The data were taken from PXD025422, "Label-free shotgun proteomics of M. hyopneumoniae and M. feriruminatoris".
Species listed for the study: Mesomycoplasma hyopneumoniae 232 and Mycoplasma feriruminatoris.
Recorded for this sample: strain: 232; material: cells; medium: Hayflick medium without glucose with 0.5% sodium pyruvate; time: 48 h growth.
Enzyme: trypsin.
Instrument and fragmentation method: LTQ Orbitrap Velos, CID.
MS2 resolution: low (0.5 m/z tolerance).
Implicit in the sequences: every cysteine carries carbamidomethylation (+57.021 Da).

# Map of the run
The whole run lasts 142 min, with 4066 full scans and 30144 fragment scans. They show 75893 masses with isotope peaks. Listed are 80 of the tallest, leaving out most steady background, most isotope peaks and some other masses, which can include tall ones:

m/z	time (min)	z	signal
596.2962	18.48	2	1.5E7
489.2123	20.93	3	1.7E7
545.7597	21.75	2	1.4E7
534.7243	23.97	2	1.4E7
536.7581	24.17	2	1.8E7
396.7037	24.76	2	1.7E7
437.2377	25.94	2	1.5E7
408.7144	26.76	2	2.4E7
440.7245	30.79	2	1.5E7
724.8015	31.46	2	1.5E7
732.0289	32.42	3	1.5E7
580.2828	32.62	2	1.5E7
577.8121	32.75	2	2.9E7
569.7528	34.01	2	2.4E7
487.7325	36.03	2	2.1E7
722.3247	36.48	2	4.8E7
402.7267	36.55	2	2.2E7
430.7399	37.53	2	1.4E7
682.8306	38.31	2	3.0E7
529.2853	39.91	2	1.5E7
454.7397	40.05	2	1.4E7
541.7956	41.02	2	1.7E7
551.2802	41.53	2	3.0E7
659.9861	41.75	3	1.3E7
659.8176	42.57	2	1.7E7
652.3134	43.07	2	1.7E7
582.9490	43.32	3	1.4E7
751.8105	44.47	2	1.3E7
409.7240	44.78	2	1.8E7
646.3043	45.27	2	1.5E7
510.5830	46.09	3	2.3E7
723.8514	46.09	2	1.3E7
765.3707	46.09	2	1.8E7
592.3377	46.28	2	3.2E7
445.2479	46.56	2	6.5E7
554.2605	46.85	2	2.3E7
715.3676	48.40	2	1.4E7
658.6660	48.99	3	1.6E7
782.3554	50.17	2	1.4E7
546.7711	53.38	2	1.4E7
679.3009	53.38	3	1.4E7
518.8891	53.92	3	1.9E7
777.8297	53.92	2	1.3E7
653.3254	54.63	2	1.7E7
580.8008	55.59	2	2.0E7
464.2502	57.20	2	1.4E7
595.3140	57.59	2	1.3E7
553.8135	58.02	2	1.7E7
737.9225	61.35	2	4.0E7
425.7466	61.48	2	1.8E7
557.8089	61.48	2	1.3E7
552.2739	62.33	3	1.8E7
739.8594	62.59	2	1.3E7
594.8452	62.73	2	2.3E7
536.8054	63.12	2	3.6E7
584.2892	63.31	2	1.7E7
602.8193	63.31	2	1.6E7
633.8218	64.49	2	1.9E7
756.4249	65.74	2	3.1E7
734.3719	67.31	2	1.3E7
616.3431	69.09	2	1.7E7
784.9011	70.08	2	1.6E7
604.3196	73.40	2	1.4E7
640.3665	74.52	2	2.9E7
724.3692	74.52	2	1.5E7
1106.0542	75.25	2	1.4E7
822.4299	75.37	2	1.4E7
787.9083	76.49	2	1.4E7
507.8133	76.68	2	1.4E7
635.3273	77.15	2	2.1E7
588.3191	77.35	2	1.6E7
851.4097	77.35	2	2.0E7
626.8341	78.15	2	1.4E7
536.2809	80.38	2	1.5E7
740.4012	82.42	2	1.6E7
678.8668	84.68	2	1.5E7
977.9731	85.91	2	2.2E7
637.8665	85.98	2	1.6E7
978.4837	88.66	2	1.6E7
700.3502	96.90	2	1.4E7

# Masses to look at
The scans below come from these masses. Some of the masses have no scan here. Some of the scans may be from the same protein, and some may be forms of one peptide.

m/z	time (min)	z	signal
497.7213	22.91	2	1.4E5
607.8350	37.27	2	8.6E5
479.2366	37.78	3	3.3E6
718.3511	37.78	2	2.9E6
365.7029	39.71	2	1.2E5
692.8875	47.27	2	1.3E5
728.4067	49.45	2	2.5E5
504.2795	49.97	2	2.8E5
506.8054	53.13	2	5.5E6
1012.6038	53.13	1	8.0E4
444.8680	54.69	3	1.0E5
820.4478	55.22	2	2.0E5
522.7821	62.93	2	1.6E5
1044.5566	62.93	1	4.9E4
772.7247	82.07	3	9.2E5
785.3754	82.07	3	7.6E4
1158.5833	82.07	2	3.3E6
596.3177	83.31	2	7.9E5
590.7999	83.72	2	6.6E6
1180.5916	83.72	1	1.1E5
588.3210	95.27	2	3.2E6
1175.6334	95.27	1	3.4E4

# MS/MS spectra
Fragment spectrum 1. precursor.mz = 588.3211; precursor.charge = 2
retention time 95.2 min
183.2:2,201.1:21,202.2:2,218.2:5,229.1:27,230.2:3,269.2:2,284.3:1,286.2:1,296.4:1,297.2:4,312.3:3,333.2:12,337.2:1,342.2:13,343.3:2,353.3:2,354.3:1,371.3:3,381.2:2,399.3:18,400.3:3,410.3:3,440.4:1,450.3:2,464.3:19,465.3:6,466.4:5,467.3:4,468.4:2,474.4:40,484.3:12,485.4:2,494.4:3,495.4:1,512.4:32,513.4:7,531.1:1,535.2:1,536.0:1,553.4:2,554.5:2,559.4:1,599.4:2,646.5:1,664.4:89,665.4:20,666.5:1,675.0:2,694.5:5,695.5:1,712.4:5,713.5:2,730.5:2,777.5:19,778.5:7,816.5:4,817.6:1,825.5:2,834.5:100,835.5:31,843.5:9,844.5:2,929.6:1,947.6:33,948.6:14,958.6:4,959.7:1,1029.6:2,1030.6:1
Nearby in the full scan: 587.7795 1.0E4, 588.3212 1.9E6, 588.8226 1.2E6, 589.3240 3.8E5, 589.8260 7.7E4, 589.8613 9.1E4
Peptide call: DLLGLSLMDAK
Probability: 99%
Close rivals: none found
Assigned peaks:
834.5,y8
664.4,y6
474.4,y9(2+)
947.6,y9
512.4,b5
835.5,y8+i
229.1,b2
201.1,a2 or y2-NH3
665.4,y6+i
464.3,y4
777.5,y7
399.3,b4
948.6,y9+i
342.2,b3
484.3,a5
333.2,y3
843.5,b8
513.4,b5+i
778.5,y7+i
465.3,y4+i
694.5,b7-H2O
218.2,y2
712.4,b7
958.6,b9
816.5,y8-H2O
494.4,b5-H2O
371.3,a4
400.3,b4+i
381.2,b4-H2O
844.5,b8+i
599.4,b6
825.5,b8-H2O
713.5,b7+i
959.7,b9+i
695.5,b7-H2O+i
817.6,y8-H2O+i
495.4,b5-H2O+i

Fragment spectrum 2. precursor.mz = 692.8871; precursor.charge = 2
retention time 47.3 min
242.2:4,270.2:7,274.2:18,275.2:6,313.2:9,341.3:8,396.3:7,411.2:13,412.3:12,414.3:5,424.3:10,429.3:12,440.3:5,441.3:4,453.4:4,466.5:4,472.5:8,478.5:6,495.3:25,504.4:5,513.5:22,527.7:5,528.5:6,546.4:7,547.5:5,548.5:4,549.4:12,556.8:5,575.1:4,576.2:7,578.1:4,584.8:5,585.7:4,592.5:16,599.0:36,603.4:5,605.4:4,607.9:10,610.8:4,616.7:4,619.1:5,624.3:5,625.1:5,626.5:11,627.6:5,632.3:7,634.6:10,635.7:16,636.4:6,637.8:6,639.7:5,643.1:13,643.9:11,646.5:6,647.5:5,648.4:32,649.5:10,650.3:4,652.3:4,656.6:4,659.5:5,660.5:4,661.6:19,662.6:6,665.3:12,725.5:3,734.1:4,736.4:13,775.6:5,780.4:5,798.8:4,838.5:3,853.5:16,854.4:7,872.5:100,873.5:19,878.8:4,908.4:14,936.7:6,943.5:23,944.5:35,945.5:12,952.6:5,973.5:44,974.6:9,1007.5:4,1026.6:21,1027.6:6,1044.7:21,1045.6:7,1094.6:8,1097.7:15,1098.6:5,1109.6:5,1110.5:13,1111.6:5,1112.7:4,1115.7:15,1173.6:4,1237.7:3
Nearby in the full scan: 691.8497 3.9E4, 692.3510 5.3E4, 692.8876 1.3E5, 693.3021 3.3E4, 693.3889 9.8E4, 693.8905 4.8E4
Peptide call: VAVAATPVATEEVK
Probability: 99%
Close rivals: none found
Assigned peaks:
872.5,y8
973.5,y9
599.0,y12-H2O(2+)
495.3,b6-H2O
513.5,b6
1044.7,y10
1026.6,y10-H2O
873.5,y8+i
592.5,b7-H2O
1115.7,y11
1097.7,y11-H2O
607.9,y12(2+)
313.2,a4
974.6,y9+i
341.3,b4
1045.6,y10+i
270.2,b3
504.4,y4
775.6,y7
659.5,y6-NH3
605.4,y5

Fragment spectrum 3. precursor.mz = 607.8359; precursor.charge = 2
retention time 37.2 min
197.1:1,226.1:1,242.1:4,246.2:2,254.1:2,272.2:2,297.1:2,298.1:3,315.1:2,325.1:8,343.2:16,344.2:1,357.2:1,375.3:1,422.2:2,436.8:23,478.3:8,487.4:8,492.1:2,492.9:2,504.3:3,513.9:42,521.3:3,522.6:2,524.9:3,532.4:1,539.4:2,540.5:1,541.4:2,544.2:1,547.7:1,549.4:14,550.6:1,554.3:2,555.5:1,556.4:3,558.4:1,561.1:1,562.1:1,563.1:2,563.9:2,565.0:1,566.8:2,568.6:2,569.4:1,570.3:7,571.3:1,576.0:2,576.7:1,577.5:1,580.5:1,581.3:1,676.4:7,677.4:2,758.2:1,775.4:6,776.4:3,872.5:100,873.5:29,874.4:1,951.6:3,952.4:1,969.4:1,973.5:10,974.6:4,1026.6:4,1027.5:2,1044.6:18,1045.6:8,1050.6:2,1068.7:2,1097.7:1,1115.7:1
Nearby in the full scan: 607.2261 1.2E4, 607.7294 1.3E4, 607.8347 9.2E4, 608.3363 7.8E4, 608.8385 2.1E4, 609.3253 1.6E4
Against scan 2, the neutral mass is about 170.10 Da lighter. Recurring here: scan 2's y4, y7, y8, y9 and y10. Shifted by that mass: scan 2's b6 to 343.2 (b4 here).
Peptide call: VAATPVATEEVK
Probability: 99%
Close rivals: none found
Assigned peaks:
872.5,y8
513.9,y10-H2O(2+)
873.5,y8+i
436.8,y8(2+)
1044.6,y10
343.2,b4
549.4,y11-H2O(2+)
973.5,y9
487.4,y9(2+)
325.1,b4-H2O
1045.6,y10+i
478.3,y9-H2O(2+)
676.4,y6
775.4,y7
1026.6,y10-H2O
974.6,y9+i
242.1,b3
521.3,b6-H2O
951.6,b10-H2O
504.3,y4
776.4,y7+i
246.2,y2
422.2,b5-H2O
315.1,a4
539.4,b6
677.4,y6+i
952.4,b10-H2O+i

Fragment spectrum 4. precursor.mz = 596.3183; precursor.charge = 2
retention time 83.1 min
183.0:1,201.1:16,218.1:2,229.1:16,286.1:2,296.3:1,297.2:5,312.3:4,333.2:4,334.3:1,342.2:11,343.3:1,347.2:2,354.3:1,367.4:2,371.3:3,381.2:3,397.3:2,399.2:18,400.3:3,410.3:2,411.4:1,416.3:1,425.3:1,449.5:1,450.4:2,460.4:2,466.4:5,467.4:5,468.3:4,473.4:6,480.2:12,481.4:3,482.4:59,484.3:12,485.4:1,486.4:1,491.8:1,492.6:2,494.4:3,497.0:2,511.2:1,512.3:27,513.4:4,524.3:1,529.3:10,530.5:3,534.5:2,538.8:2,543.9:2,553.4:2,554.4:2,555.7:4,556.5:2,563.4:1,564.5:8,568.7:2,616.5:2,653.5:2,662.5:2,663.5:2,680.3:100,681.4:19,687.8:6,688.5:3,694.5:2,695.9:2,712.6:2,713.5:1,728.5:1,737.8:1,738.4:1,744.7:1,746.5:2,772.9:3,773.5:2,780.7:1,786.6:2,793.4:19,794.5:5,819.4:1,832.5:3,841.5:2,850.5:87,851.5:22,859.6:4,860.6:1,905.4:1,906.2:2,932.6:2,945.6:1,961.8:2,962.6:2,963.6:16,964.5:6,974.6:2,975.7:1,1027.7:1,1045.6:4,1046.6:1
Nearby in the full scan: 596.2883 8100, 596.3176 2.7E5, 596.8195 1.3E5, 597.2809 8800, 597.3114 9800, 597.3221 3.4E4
Compared with scan 1, this peptide measures about 15.99 Da heavier. Recurring here: scan 1's b2, b3, b4, b5, b7, y2 and y3. Shifted by that mass: scan 1's b8 to 859.6, y4 to 480.2, y6 to 680.3, y7 to 793.4, y8 to 850.5.
Peptide call: DLLGLSLM[+15.9949]DAK
Probability: 99%
Close rivals: none found
Assigned peaks:
680.3,y6
850.5,y8
482.4,y9(2+)
512.3,b5
851.5,y8+i
681.4,y6+i
793.4,y7
399.2,b4
201.1,a2 or y2-NH3
963.6,y9
229.1,b2
484.3,a5
480.2,y4
342.2,b3
964.5,y9+i
297.2,y5(2+)
794.5,y7+i
513.4,b5+i
859.6,b8
333.2,y3
1045.6,b10
381.2,b4-H2O
494.4,b5-H2O
832.5,y8-H2O
371.3,a4
481.4,y4+i
400.3,b4+i
712.6,b7
218.1,y2
397.3,y7(2+)
694.5,b7-H2O
1046.6,b10+i
860.6,b8+i
713.5,b7+i

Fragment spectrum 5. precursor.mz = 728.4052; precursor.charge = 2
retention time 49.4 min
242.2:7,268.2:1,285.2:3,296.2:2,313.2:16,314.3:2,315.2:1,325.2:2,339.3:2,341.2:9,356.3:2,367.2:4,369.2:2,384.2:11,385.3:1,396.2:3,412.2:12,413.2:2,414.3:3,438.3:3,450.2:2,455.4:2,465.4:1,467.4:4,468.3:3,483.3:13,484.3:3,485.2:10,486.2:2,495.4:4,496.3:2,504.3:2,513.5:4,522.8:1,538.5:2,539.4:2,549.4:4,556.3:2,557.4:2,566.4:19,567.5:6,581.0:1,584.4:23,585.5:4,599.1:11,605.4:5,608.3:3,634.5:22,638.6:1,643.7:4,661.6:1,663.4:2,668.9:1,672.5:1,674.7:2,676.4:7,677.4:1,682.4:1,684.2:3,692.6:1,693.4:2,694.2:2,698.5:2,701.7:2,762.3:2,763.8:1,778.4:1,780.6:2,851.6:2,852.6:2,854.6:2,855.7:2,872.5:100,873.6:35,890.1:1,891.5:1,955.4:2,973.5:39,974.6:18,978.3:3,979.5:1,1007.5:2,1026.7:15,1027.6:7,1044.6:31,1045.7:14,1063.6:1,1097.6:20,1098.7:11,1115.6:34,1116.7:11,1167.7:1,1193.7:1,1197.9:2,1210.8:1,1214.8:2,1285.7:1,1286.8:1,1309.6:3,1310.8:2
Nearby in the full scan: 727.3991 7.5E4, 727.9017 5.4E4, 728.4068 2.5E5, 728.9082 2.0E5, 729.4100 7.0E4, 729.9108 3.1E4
Against scan 2, the neutral mass is about 71.04 Da heavier. Recurring here: that scan's y4, y5, y8, y9, y10 and y11. Shifted by that mass: scan 2's b3 to 341.2 (b4 here), b4 to 412.2 (b5 here), b6 to 584.4 (b7 here).
Peptide call: AVAVAATPVATEEVK
Probability: 99%
Close rivals: none found
Assigned peaks:
872.5,y8
973.5,y9
873.6,y8+i
1115.6,y11
1044.6,y10
584.4,b7
634.5,y13-H2O(2+)
1097.6,y11-H2O
566.4,b7-H2O
974.6,y9+i
313.2,a4
1026.7,y10-H2O
1045.7,y10+i
483.3,b6
412.2,b5
1116.7,y11+i
1098.7,y11-H2O+i
599.1,y12-H2O(2+)
384.2,a5
341.2,b4
242.2,b3
676.4,y6
567.5,b7-H2O+i
605.4,y5
585.5,b7+i
484.3,b6+i
1309.6,b14
1310.8,b14+i
504.3,y4
413.2,b5+i
677.4,y6+i

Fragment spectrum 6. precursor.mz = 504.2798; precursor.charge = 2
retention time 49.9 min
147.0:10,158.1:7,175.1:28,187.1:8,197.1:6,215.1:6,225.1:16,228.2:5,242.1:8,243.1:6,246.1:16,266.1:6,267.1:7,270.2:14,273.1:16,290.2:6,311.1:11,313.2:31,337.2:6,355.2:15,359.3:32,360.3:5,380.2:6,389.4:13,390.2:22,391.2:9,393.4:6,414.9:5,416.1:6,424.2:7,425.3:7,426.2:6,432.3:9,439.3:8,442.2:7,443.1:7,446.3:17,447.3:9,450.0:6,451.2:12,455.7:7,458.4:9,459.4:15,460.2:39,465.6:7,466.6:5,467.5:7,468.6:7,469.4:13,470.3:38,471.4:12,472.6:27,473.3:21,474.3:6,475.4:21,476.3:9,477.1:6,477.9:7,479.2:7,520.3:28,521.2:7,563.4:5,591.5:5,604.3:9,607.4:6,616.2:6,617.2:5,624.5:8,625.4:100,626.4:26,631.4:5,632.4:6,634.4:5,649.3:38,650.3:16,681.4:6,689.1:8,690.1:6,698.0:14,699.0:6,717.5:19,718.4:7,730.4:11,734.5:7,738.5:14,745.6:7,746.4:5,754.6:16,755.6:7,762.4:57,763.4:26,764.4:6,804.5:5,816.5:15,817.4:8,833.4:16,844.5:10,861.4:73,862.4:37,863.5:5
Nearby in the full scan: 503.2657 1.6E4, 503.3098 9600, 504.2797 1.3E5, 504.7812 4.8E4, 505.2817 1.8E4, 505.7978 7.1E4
Peptide call: none found

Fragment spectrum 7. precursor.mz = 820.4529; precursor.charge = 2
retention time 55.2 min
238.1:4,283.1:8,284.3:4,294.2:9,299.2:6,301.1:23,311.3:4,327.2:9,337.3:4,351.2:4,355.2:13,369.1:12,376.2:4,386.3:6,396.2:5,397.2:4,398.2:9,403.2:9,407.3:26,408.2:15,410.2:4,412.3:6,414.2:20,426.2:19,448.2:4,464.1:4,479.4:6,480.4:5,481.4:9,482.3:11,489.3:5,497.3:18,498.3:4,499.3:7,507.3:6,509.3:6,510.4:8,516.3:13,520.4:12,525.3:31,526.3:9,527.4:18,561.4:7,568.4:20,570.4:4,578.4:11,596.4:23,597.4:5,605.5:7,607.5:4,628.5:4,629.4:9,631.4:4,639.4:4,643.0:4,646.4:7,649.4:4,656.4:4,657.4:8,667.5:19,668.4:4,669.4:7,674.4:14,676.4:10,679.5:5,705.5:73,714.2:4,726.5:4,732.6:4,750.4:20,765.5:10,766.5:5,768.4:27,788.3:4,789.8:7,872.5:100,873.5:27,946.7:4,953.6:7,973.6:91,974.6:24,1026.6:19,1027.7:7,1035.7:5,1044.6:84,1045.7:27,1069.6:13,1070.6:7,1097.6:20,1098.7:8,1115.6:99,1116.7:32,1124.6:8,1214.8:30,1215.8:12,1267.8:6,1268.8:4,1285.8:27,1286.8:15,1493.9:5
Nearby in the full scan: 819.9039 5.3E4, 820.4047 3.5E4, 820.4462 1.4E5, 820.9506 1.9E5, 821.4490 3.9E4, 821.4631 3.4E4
Compared with scan 5, the neutral mass is about 184.10 Da heavier. The peaks in common include scan 5's y6, y8, y9, y10 and y11. Shifted by that mass: scan 5's b3 to 426.2 (b5 here), b4 to 525.3 (b6 here), b5 to 596.4 (b7 here), b6 to 667.5 (b8 here), b7 to 768.4 (b9 here).
Peptide call: PSAVAVAATPVATEEVK
Probability: 99%
Close rivals: none found
Assigned peaks:
872.5,y8
1115.6,y11
973.6,y9
1044.6,y10
1116.7,y11+i
525.3,b6
1214.8,y12
768.4,b9
873.5,y8+i
1285.8,y13
1045.7,y10+i
974.6,y9+i
596.4,b7
1097.6,y11-H2O
750.4,b9-H2O
568.4,a7
667.5,b8
426.2,b5
1026.6,y10-H2O
497.3,a6
1286.8,y13+i
355.2,b4
1215.8,y12+i
578.4,b7-H2O
676.4,y6
327.2,a4
526.3,b6+i
398.2,a5
1098.7,y11-H2O+i
507.3,b6-H2O
1267.8,y13-H2O
597.4,b7+i
1035.7,b12
1493.9,b16
946.7,b11-H2O
649.4,b8-H2O
337.3,b4-H2O
639.4,a8
238.1,b3-H2O
668.4,b8+i

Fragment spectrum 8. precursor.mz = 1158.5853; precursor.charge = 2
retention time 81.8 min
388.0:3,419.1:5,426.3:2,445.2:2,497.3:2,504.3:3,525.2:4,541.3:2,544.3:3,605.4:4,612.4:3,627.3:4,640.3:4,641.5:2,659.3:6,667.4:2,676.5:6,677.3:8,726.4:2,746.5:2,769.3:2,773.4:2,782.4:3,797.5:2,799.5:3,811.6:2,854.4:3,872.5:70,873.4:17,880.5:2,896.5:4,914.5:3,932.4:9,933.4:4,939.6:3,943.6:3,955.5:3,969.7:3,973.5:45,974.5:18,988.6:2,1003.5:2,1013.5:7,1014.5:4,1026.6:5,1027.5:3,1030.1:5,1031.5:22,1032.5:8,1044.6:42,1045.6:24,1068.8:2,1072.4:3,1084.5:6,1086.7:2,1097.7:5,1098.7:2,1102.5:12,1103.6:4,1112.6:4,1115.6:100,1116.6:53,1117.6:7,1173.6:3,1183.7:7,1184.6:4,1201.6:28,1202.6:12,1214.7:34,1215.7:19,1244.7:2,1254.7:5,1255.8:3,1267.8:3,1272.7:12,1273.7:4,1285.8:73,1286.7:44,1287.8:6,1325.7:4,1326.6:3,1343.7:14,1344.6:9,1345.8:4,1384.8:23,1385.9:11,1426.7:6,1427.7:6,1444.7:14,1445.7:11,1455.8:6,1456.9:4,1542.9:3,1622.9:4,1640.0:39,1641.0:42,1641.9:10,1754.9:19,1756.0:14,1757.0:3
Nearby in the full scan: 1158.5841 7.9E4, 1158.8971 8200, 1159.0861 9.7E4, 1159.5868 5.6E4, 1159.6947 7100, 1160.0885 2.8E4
Relative to scan 7, this peptide measures about 676.26 Da heavier. Recurring here: that scan's y6, y8, y9, y10, y11, y12 and y13. Shifted by that mass: scan 7's b4 to 1031.5 (b10 here), b5 to 1102.5 (b11 here), b6 to 1201.6 (b12 here), b7 to 1272.7 (b13 here), b8 to 1343.7 (b14 here).
Peptide call: EEFGVDPSAVAVAATPVATEEVK
Probability: 99%
Close rivals: none found
Assigned peaks:
1115.6,y11
1285.8,y13
872.5,y8
1116.6,y11+i
973.5,y9
1286.7,y13+i
1044.6,y10
1641.0,y17+i
1640.0,y17
1214.7,y12
1201.6,b12
1045.6,y10+i
1384.8,y14
1031.5,b10
1215.7,y12+i
1754.9,y18
974.5,y9+i
873.4,y8+i
1343.7,b14
1756.0,y18+i
1444.7,b15
1272.7,b13
1102.5,b11
1202.6,b12+i
1445.7,b15+i
1385.9,y14+i
932.4,b9
1344.6,b14+i
1032.5,b10+i
677.3,b6
1013.5,b10-H2O
1455.8,y15
676.5,y6
1084.5,b11-H2O
1426.7,b15-H2O
1254.7,b13-H2O
1097.7,y11-H2O
1026.6,y10-H2O
1103.6,b11+i
1456.9,y15+i
1273.7,b13+i
933.4,b9+i
605.4,y5
1325.7,b14-H2O
1173.6,a12
955.5,y9-H2O
914.5,b9-H2O
544.3,b5-H2O
1542.9,y16
1326.6,b14-H2O+i
1255.8,b13-H2O+i
854.4,y8-H2O
504.3,y4
445.2,b4-H2O
1003.5,a10
1098.7,y11-H2O+i
1244.7,a13

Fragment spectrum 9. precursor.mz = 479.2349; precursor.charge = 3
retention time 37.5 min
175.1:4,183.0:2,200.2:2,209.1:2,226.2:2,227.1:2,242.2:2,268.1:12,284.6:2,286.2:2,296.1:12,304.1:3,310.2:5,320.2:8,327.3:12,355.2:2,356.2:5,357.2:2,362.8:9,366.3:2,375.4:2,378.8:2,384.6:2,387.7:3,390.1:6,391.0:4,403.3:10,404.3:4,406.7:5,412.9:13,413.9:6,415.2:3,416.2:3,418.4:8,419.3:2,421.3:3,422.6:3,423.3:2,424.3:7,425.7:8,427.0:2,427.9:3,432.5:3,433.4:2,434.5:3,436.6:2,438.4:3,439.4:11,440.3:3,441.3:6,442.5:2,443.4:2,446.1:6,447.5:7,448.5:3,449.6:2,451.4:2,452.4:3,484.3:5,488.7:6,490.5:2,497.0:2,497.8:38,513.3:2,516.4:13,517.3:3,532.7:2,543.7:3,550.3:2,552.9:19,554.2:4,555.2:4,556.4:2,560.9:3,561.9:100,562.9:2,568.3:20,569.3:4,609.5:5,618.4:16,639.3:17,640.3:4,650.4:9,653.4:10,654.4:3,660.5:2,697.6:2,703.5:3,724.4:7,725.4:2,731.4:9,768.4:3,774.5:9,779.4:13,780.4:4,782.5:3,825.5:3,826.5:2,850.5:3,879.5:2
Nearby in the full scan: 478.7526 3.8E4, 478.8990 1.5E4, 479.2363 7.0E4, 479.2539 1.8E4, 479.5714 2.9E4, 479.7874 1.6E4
Peptide call: EAIKPEEAEEYK
Probability: 99%
Close rivals: none found
Assigned peaks:
561.9,y9(2+)
497.8,y8(2+)
568.3,y4
552.9,y9-H2O(2+)
639.3,y5
618.4,y10(2+)
412.9,y10(3+)
779.4,b7-H2O
296.1,b3-H2O
439.4,y3
650.4,b6-H2O
320.2,y5(2+)
310.2,y2
640.3,y5+i
569.3,y4+i
780.4,b7-H2O+i
440.3,y3+i
768.4,y6
286.2,a3

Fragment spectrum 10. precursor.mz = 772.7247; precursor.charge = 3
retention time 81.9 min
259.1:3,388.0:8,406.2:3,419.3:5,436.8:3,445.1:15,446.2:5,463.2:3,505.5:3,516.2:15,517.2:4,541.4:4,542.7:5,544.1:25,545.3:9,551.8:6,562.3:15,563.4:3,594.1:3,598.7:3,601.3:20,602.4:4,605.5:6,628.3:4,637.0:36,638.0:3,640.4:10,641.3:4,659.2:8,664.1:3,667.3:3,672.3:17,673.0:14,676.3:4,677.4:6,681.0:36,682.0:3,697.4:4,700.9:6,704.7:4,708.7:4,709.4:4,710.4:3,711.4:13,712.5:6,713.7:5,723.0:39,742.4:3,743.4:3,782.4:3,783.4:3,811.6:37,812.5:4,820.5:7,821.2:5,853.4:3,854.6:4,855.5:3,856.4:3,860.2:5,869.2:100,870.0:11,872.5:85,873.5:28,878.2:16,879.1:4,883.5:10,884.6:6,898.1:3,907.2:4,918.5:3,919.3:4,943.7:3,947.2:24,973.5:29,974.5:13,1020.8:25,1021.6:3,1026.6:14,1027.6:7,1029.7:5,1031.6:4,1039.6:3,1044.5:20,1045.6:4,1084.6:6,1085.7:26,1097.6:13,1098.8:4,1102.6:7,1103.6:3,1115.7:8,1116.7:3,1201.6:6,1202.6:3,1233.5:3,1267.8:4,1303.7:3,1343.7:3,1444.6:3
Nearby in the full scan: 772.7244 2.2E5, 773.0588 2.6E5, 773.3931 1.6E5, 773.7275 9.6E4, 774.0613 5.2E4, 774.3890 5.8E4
Same neutral mass as scan 8, in a different charge state and at about the same time. Recurring here: that scan's b12, b14, b15, y6, y8, y9, y10 and y11.
Peptide call: EEFGVDPSAVAVAATPVATEEVK
Probability: 99%
Close rivals: none found
Assigned peaks:
869.2,y18-H2O(2+)
872.5,y8
723.0,b15(2+)
811.6,y17-H2O(2+) or b17-H2O(2+)
637.0,b13(2+)
973.5,y9
873.5,y8+i
1085.7,b22(2+)
1020.8,y21-H2O(2+)
544.1,b5-H2O
947.2,y20-H2O(2+)
1044.5,y10
601.3,b12(2+)
672.3,b14(2+)
878.2,y18(2+)
562.3,b5
516.2,b10(2+)
445.1,b4-H2O
1026.6,y10-H2O
1097.6,y11-H2O
974.5,y9+i
545.3,b5-H2O+i
659.2,b6-H2O or y6-NH3
1115.7,y11
1102.6,b11
820.5,y17(2+)
1027.6,y10-H2O+i
677.4,b6
1201.6,b12
1029.7,y21(2+)
446.2,b4-H2O+i
1098.8,y11-H2O+i
1031.6,b10
1045.6,y10+i
676.3,y6
1116.7,y11+i
563.4,b5+i
1444.6,b15
406.2,b3
1202.6,b12+i
463.2,b4
1103.6,b11+i
259.1,b2
1343.7,b14

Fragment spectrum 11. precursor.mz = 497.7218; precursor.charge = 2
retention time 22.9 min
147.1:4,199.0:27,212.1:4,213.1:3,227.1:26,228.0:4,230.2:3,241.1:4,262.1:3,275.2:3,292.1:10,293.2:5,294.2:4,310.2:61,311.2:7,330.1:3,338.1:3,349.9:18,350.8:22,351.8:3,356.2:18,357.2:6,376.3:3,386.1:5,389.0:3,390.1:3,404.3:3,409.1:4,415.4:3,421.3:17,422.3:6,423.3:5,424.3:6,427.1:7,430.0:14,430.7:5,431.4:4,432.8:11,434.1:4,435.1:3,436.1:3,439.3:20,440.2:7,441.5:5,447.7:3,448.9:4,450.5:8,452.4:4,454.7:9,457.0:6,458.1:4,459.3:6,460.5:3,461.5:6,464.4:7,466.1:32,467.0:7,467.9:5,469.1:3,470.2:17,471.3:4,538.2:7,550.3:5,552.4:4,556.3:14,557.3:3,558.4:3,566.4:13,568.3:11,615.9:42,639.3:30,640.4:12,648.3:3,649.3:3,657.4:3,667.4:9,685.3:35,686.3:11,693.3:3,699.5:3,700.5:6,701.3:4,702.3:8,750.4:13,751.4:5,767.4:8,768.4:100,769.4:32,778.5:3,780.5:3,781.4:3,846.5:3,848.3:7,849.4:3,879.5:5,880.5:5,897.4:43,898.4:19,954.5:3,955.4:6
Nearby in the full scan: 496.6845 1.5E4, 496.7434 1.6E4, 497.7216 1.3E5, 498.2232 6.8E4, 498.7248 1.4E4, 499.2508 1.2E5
Relative to scan 9, this peptide measures about 441.25 Da lighter. Recurring here: that scan's y2, y3, y4, y5 and y6.
Peptide call: PEEAEEYK
Probability: 99%
Close rivals: none found
Assigned peaks:
768.4,y6
310.2,y2
897.4,y7
685.3,b6
769.4,y6+i
639.3,y5
199.0,a2
227.1,b2
439.3,y3
898.4,y7+i
356.2,b3
421.3,y3-H2O
556.3,b5
750.4,y6-H2O
640.4,y5+i
568.3,y4
686.3,b6+i
292.1,y2-H2O
667.4,b6-H2O
427.1,b4
440.2,y3+i
848.3,b7
357.2,b3+i
879.5,y7-H2O
550.3,y4-H2O
147.1,y1
849.4,b7+i
557.3,b5+i
338.1,b3-H2O

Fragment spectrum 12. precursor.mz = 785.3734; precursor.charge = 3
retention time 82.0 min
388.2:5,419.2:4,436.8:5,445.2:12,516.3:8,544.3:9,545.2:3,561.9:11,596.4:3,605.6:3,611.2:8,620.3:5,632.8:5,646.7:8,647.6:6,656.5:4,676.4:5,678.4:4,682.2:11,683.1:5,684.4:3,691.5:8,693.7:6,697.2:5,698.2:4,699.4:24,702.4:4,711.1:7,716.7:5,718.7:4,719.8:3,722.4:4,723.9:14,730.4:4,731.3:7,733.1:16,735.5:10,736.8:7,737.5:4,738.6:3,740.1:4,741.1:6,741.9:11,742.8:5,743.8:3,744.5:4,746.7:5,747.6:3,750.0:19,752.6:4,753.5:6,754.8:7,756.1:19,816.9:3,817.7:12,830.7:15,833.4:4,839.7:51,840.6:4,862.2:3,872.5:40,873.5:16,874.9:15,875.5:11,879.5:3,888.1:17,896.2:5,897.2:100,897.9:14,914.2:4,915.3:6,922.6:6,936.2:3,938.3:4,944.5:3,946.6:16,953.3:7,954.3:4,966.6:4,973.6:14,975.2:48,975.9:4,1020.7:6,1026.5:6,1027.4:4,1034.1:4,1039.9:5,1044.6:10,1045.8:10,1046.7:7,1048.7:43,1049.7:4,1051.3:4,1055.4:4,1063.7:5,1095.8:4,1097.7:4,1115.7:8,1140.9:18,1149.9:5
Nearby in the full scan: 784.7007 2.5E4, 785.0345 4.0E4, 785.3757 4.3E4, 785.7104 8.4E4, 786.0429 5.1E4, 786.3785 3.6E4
Peptide call: unassigned

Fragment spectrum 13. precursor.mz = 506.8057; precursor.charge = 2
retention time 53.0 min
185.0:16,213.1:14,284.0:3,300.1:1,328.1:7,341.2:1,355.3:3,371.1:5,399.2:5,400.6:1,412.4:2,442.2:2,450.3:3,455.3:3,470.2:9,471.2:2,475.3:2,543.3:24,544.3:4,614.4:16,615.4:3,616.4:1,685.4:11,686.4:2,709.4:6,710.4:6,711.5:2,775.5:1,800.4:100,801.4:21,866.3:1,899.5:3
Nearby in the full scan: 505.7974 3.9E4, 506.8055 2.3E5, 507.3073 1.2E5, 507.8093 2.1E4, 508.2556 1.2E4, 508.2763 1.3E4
Peptide call: LVDAAPSVLK
Probability: 99%
Close rivals: none found
Assigned peaks:
800.4,y8
543.3,y5
801.4,y8+i
185.0,a2
614.4,y6
213.1,b2
685.4,y7
470.2,b5
328.1,b3
371.1,a4
399.2,b4
544.3,y5+i
615.4,y6+i
899.5,y9
450.3,y9(2+)
442.2,a5
686.4,y7+i
471.2,b5+i
341.2,y3-H2O
300.1,a3

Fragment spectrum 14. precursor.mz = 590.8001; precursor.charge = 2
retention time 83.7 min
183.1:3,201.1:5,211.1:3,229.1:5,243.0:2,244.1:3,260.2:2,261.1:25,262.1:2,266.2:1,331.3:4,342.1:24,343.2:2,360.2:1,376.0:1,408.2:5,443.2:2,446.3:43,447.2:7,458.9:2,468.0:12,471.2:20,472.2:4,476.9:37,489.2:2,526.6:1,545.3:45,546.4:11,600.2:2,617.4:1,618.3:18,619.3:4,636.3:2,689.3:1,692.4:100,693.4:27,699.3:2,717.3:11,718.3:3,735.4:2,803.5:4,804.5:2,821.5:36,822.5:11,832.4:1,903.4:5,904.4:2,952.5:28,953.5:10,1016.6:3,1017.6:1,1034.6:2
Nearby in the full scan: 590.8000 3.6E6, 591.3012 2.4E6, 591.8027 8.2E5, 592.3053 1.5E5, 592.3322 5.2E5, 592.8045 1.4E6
Peptide call: EVMEFVDALK
Probability: 99%
Close rivals: none found
Assigned peaks:
692.4,y6
545.3,y5
446.3,y4
476.9,y8(2+)
821.5,y7
952.5,y8
693.4,y6+i
342.1,b3-H2O
471.2,b4-H2O
618.3,b5-H2O
468.0,y8-H2O(2+)
546.4,y5+i
717.3,b6-H2O
822.5,y7+i
953.5,y8+i
447.2,y4+i
903.4,b8-H2O
201.1,a2
229.1,b2
619.3,b5-H2O+i
472.2,b4-H2O+i
803.5,y7-H2O
331.3,y3
1016.6,b9-H2O
211.1,b2-H2O
260.2,y2
489.2,b4
904.4,b8-H2O+i
735.4,b6
636.3,b5
1017.6,b9-H2O+i

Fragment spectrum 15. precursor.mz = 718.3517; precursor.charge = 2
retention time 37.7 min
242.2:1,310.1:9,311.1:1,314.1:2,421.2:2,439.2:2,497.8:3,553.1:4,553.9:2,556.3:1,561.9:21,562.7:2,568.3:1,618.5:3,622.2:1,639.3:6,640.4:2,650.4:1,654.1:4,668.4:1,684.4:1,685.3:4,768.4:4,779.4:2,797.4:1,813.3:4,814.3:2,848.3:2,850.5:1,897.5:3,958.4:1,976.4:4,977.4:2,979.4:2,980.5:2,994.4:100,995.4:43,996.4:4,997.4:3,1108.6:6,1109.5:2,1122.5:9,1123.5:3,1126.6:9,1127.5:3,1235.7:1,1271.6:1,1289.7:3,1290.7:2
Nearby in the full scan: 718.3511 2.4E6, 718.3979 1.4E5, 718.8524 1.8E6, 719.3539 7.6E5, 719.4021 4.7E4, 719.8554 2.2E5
The same neutral mass as scan 9, at another charge and at about the same time. Shared peaks include that scan's y2, y3, y5, y6, y8(2+), y9(2+) and y10(2+).
Peptide call: EAIKPEEAEEYK
Probability: 99%
Close rivals: none found
Assigned peaks:
994.4,y8
995.4,y8+i
561.9,y9(2+)
1126.6,b10
310.1,y2
1122.5,y9
639.3,y5
1108.6,b10-H2O
654.1,y11(2+)
768.4,y6
976.4,y8-H2O
1127.5,b10+i
1123.5,y9+i
997.4,b9
897.5,y7
497.8,y8(2+)
618.5,y10(2+)
421.2,y3-H2O
979.4,b9-H2O
439.2,y3
314.1,b3
779.4,b7-H2O
668.4,b6
1271.6,b11-H2O
797.4,b7

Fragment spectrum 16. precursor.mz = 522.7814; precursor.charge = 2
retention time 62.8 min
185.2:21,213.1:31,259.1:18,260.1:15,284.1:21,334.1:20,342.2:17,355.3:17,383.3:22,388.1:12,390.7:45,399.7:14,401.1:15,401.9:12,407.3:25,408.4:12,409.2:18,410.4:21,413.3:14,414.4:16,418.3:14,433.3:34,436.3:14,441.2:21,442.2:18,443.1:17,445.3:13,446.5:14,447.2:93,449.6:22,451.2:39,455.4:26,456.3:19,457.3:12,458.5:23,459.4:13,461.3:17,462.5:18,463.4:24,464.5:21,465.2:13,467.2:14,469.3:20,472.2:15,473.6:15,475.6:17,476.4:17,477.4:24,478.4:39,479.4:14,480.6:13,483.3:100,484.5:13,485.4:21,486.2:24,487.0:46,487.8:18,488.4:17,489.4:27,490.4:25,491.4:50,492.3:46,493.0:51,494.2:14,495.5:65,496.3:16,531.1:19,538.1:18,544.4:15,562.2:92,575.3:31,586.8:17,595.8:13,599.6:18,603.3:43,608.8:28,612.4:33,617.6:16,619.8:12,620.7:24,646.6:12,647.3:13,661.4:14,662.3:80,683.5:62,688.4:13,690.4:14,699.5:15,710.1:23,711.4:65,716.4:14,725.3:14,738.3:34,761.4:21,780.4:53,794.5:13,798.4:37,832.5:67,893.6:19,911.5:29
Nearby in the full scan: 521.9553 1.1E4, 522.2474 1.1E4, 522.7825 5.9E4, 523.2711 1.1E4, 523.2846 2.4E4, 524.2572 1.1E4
Peptide call: LVAAGAEVSID
Probability: 99%
Close rivals: none found
Assigned peaks:
483.3,b6
562.2,y5
832.5,y9
711.4,b8
780.4,b9-H2O
798.4,b9
433.3,y4
612.4,b7
213.1,b2
911.5,b10
185.2,a2
761.4,y8
284.1,b3
334.1,y3
355.3,b4
690.4,y7

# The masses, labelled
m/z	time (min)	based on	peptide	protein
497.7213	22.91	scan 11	PEEAEEYK	rplL
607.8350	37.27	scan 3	VAATPVATEEVK	rplL
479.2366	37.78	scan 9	EAIKPEEAEEYK	rplL
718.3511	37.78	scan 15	EAIKPEEAEEYK	rplL
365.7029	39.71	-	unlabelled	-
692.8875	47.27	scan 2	VAVAATPVATEEVK	rplL
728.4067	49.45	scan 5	AVAVAATPVATEEVK	rplL
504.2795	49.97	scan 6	unlabelled	-
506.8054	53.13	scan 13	LVDAAPSVLK	rplL
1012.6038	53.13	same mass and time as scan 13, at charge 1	LVDAAPSVLK	rplL
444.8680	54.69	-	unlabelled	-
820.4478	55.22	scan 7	PSAVAVAATPVATEEVK	rplL
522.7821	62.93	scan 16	LVAAGAEVSID	rplL
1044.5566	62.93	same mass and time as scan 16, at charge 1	LVAAGAEVSID	rplL
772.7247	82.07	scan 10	EEFGVDPSAVAVAATPVATEEVK	rplL
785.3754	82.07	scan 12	unlabelled	-
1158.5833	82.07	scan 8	EEFGVDPSAVAVAATPVATEEVK	rplL
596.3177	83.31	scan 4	DLLGLSLM[+15.9949]DAK	rplL
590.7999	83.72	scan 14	EVMEFVDALK	rplL
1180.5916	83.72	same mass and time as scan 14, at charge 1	EVMEFVDALK	rplL
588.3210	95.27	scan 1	DLLGLSLMDAK	rplL
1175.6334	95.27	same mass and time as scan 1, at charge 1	DLLGLSLMDAK	rplL

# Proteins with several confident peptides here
- Scans 1, 2, 3, 4, 5, 7, 8, 9, 10, 11, 13, 14, 15 and 16: 11 peptides of Large ribosomal subunit protein bL12 (rplL, Q5ZZS0, Mesomycoplasma hyopneumoniae). These scans cover residues 20-52, 75-85, 87-108 and 111-121 of its 121 residues.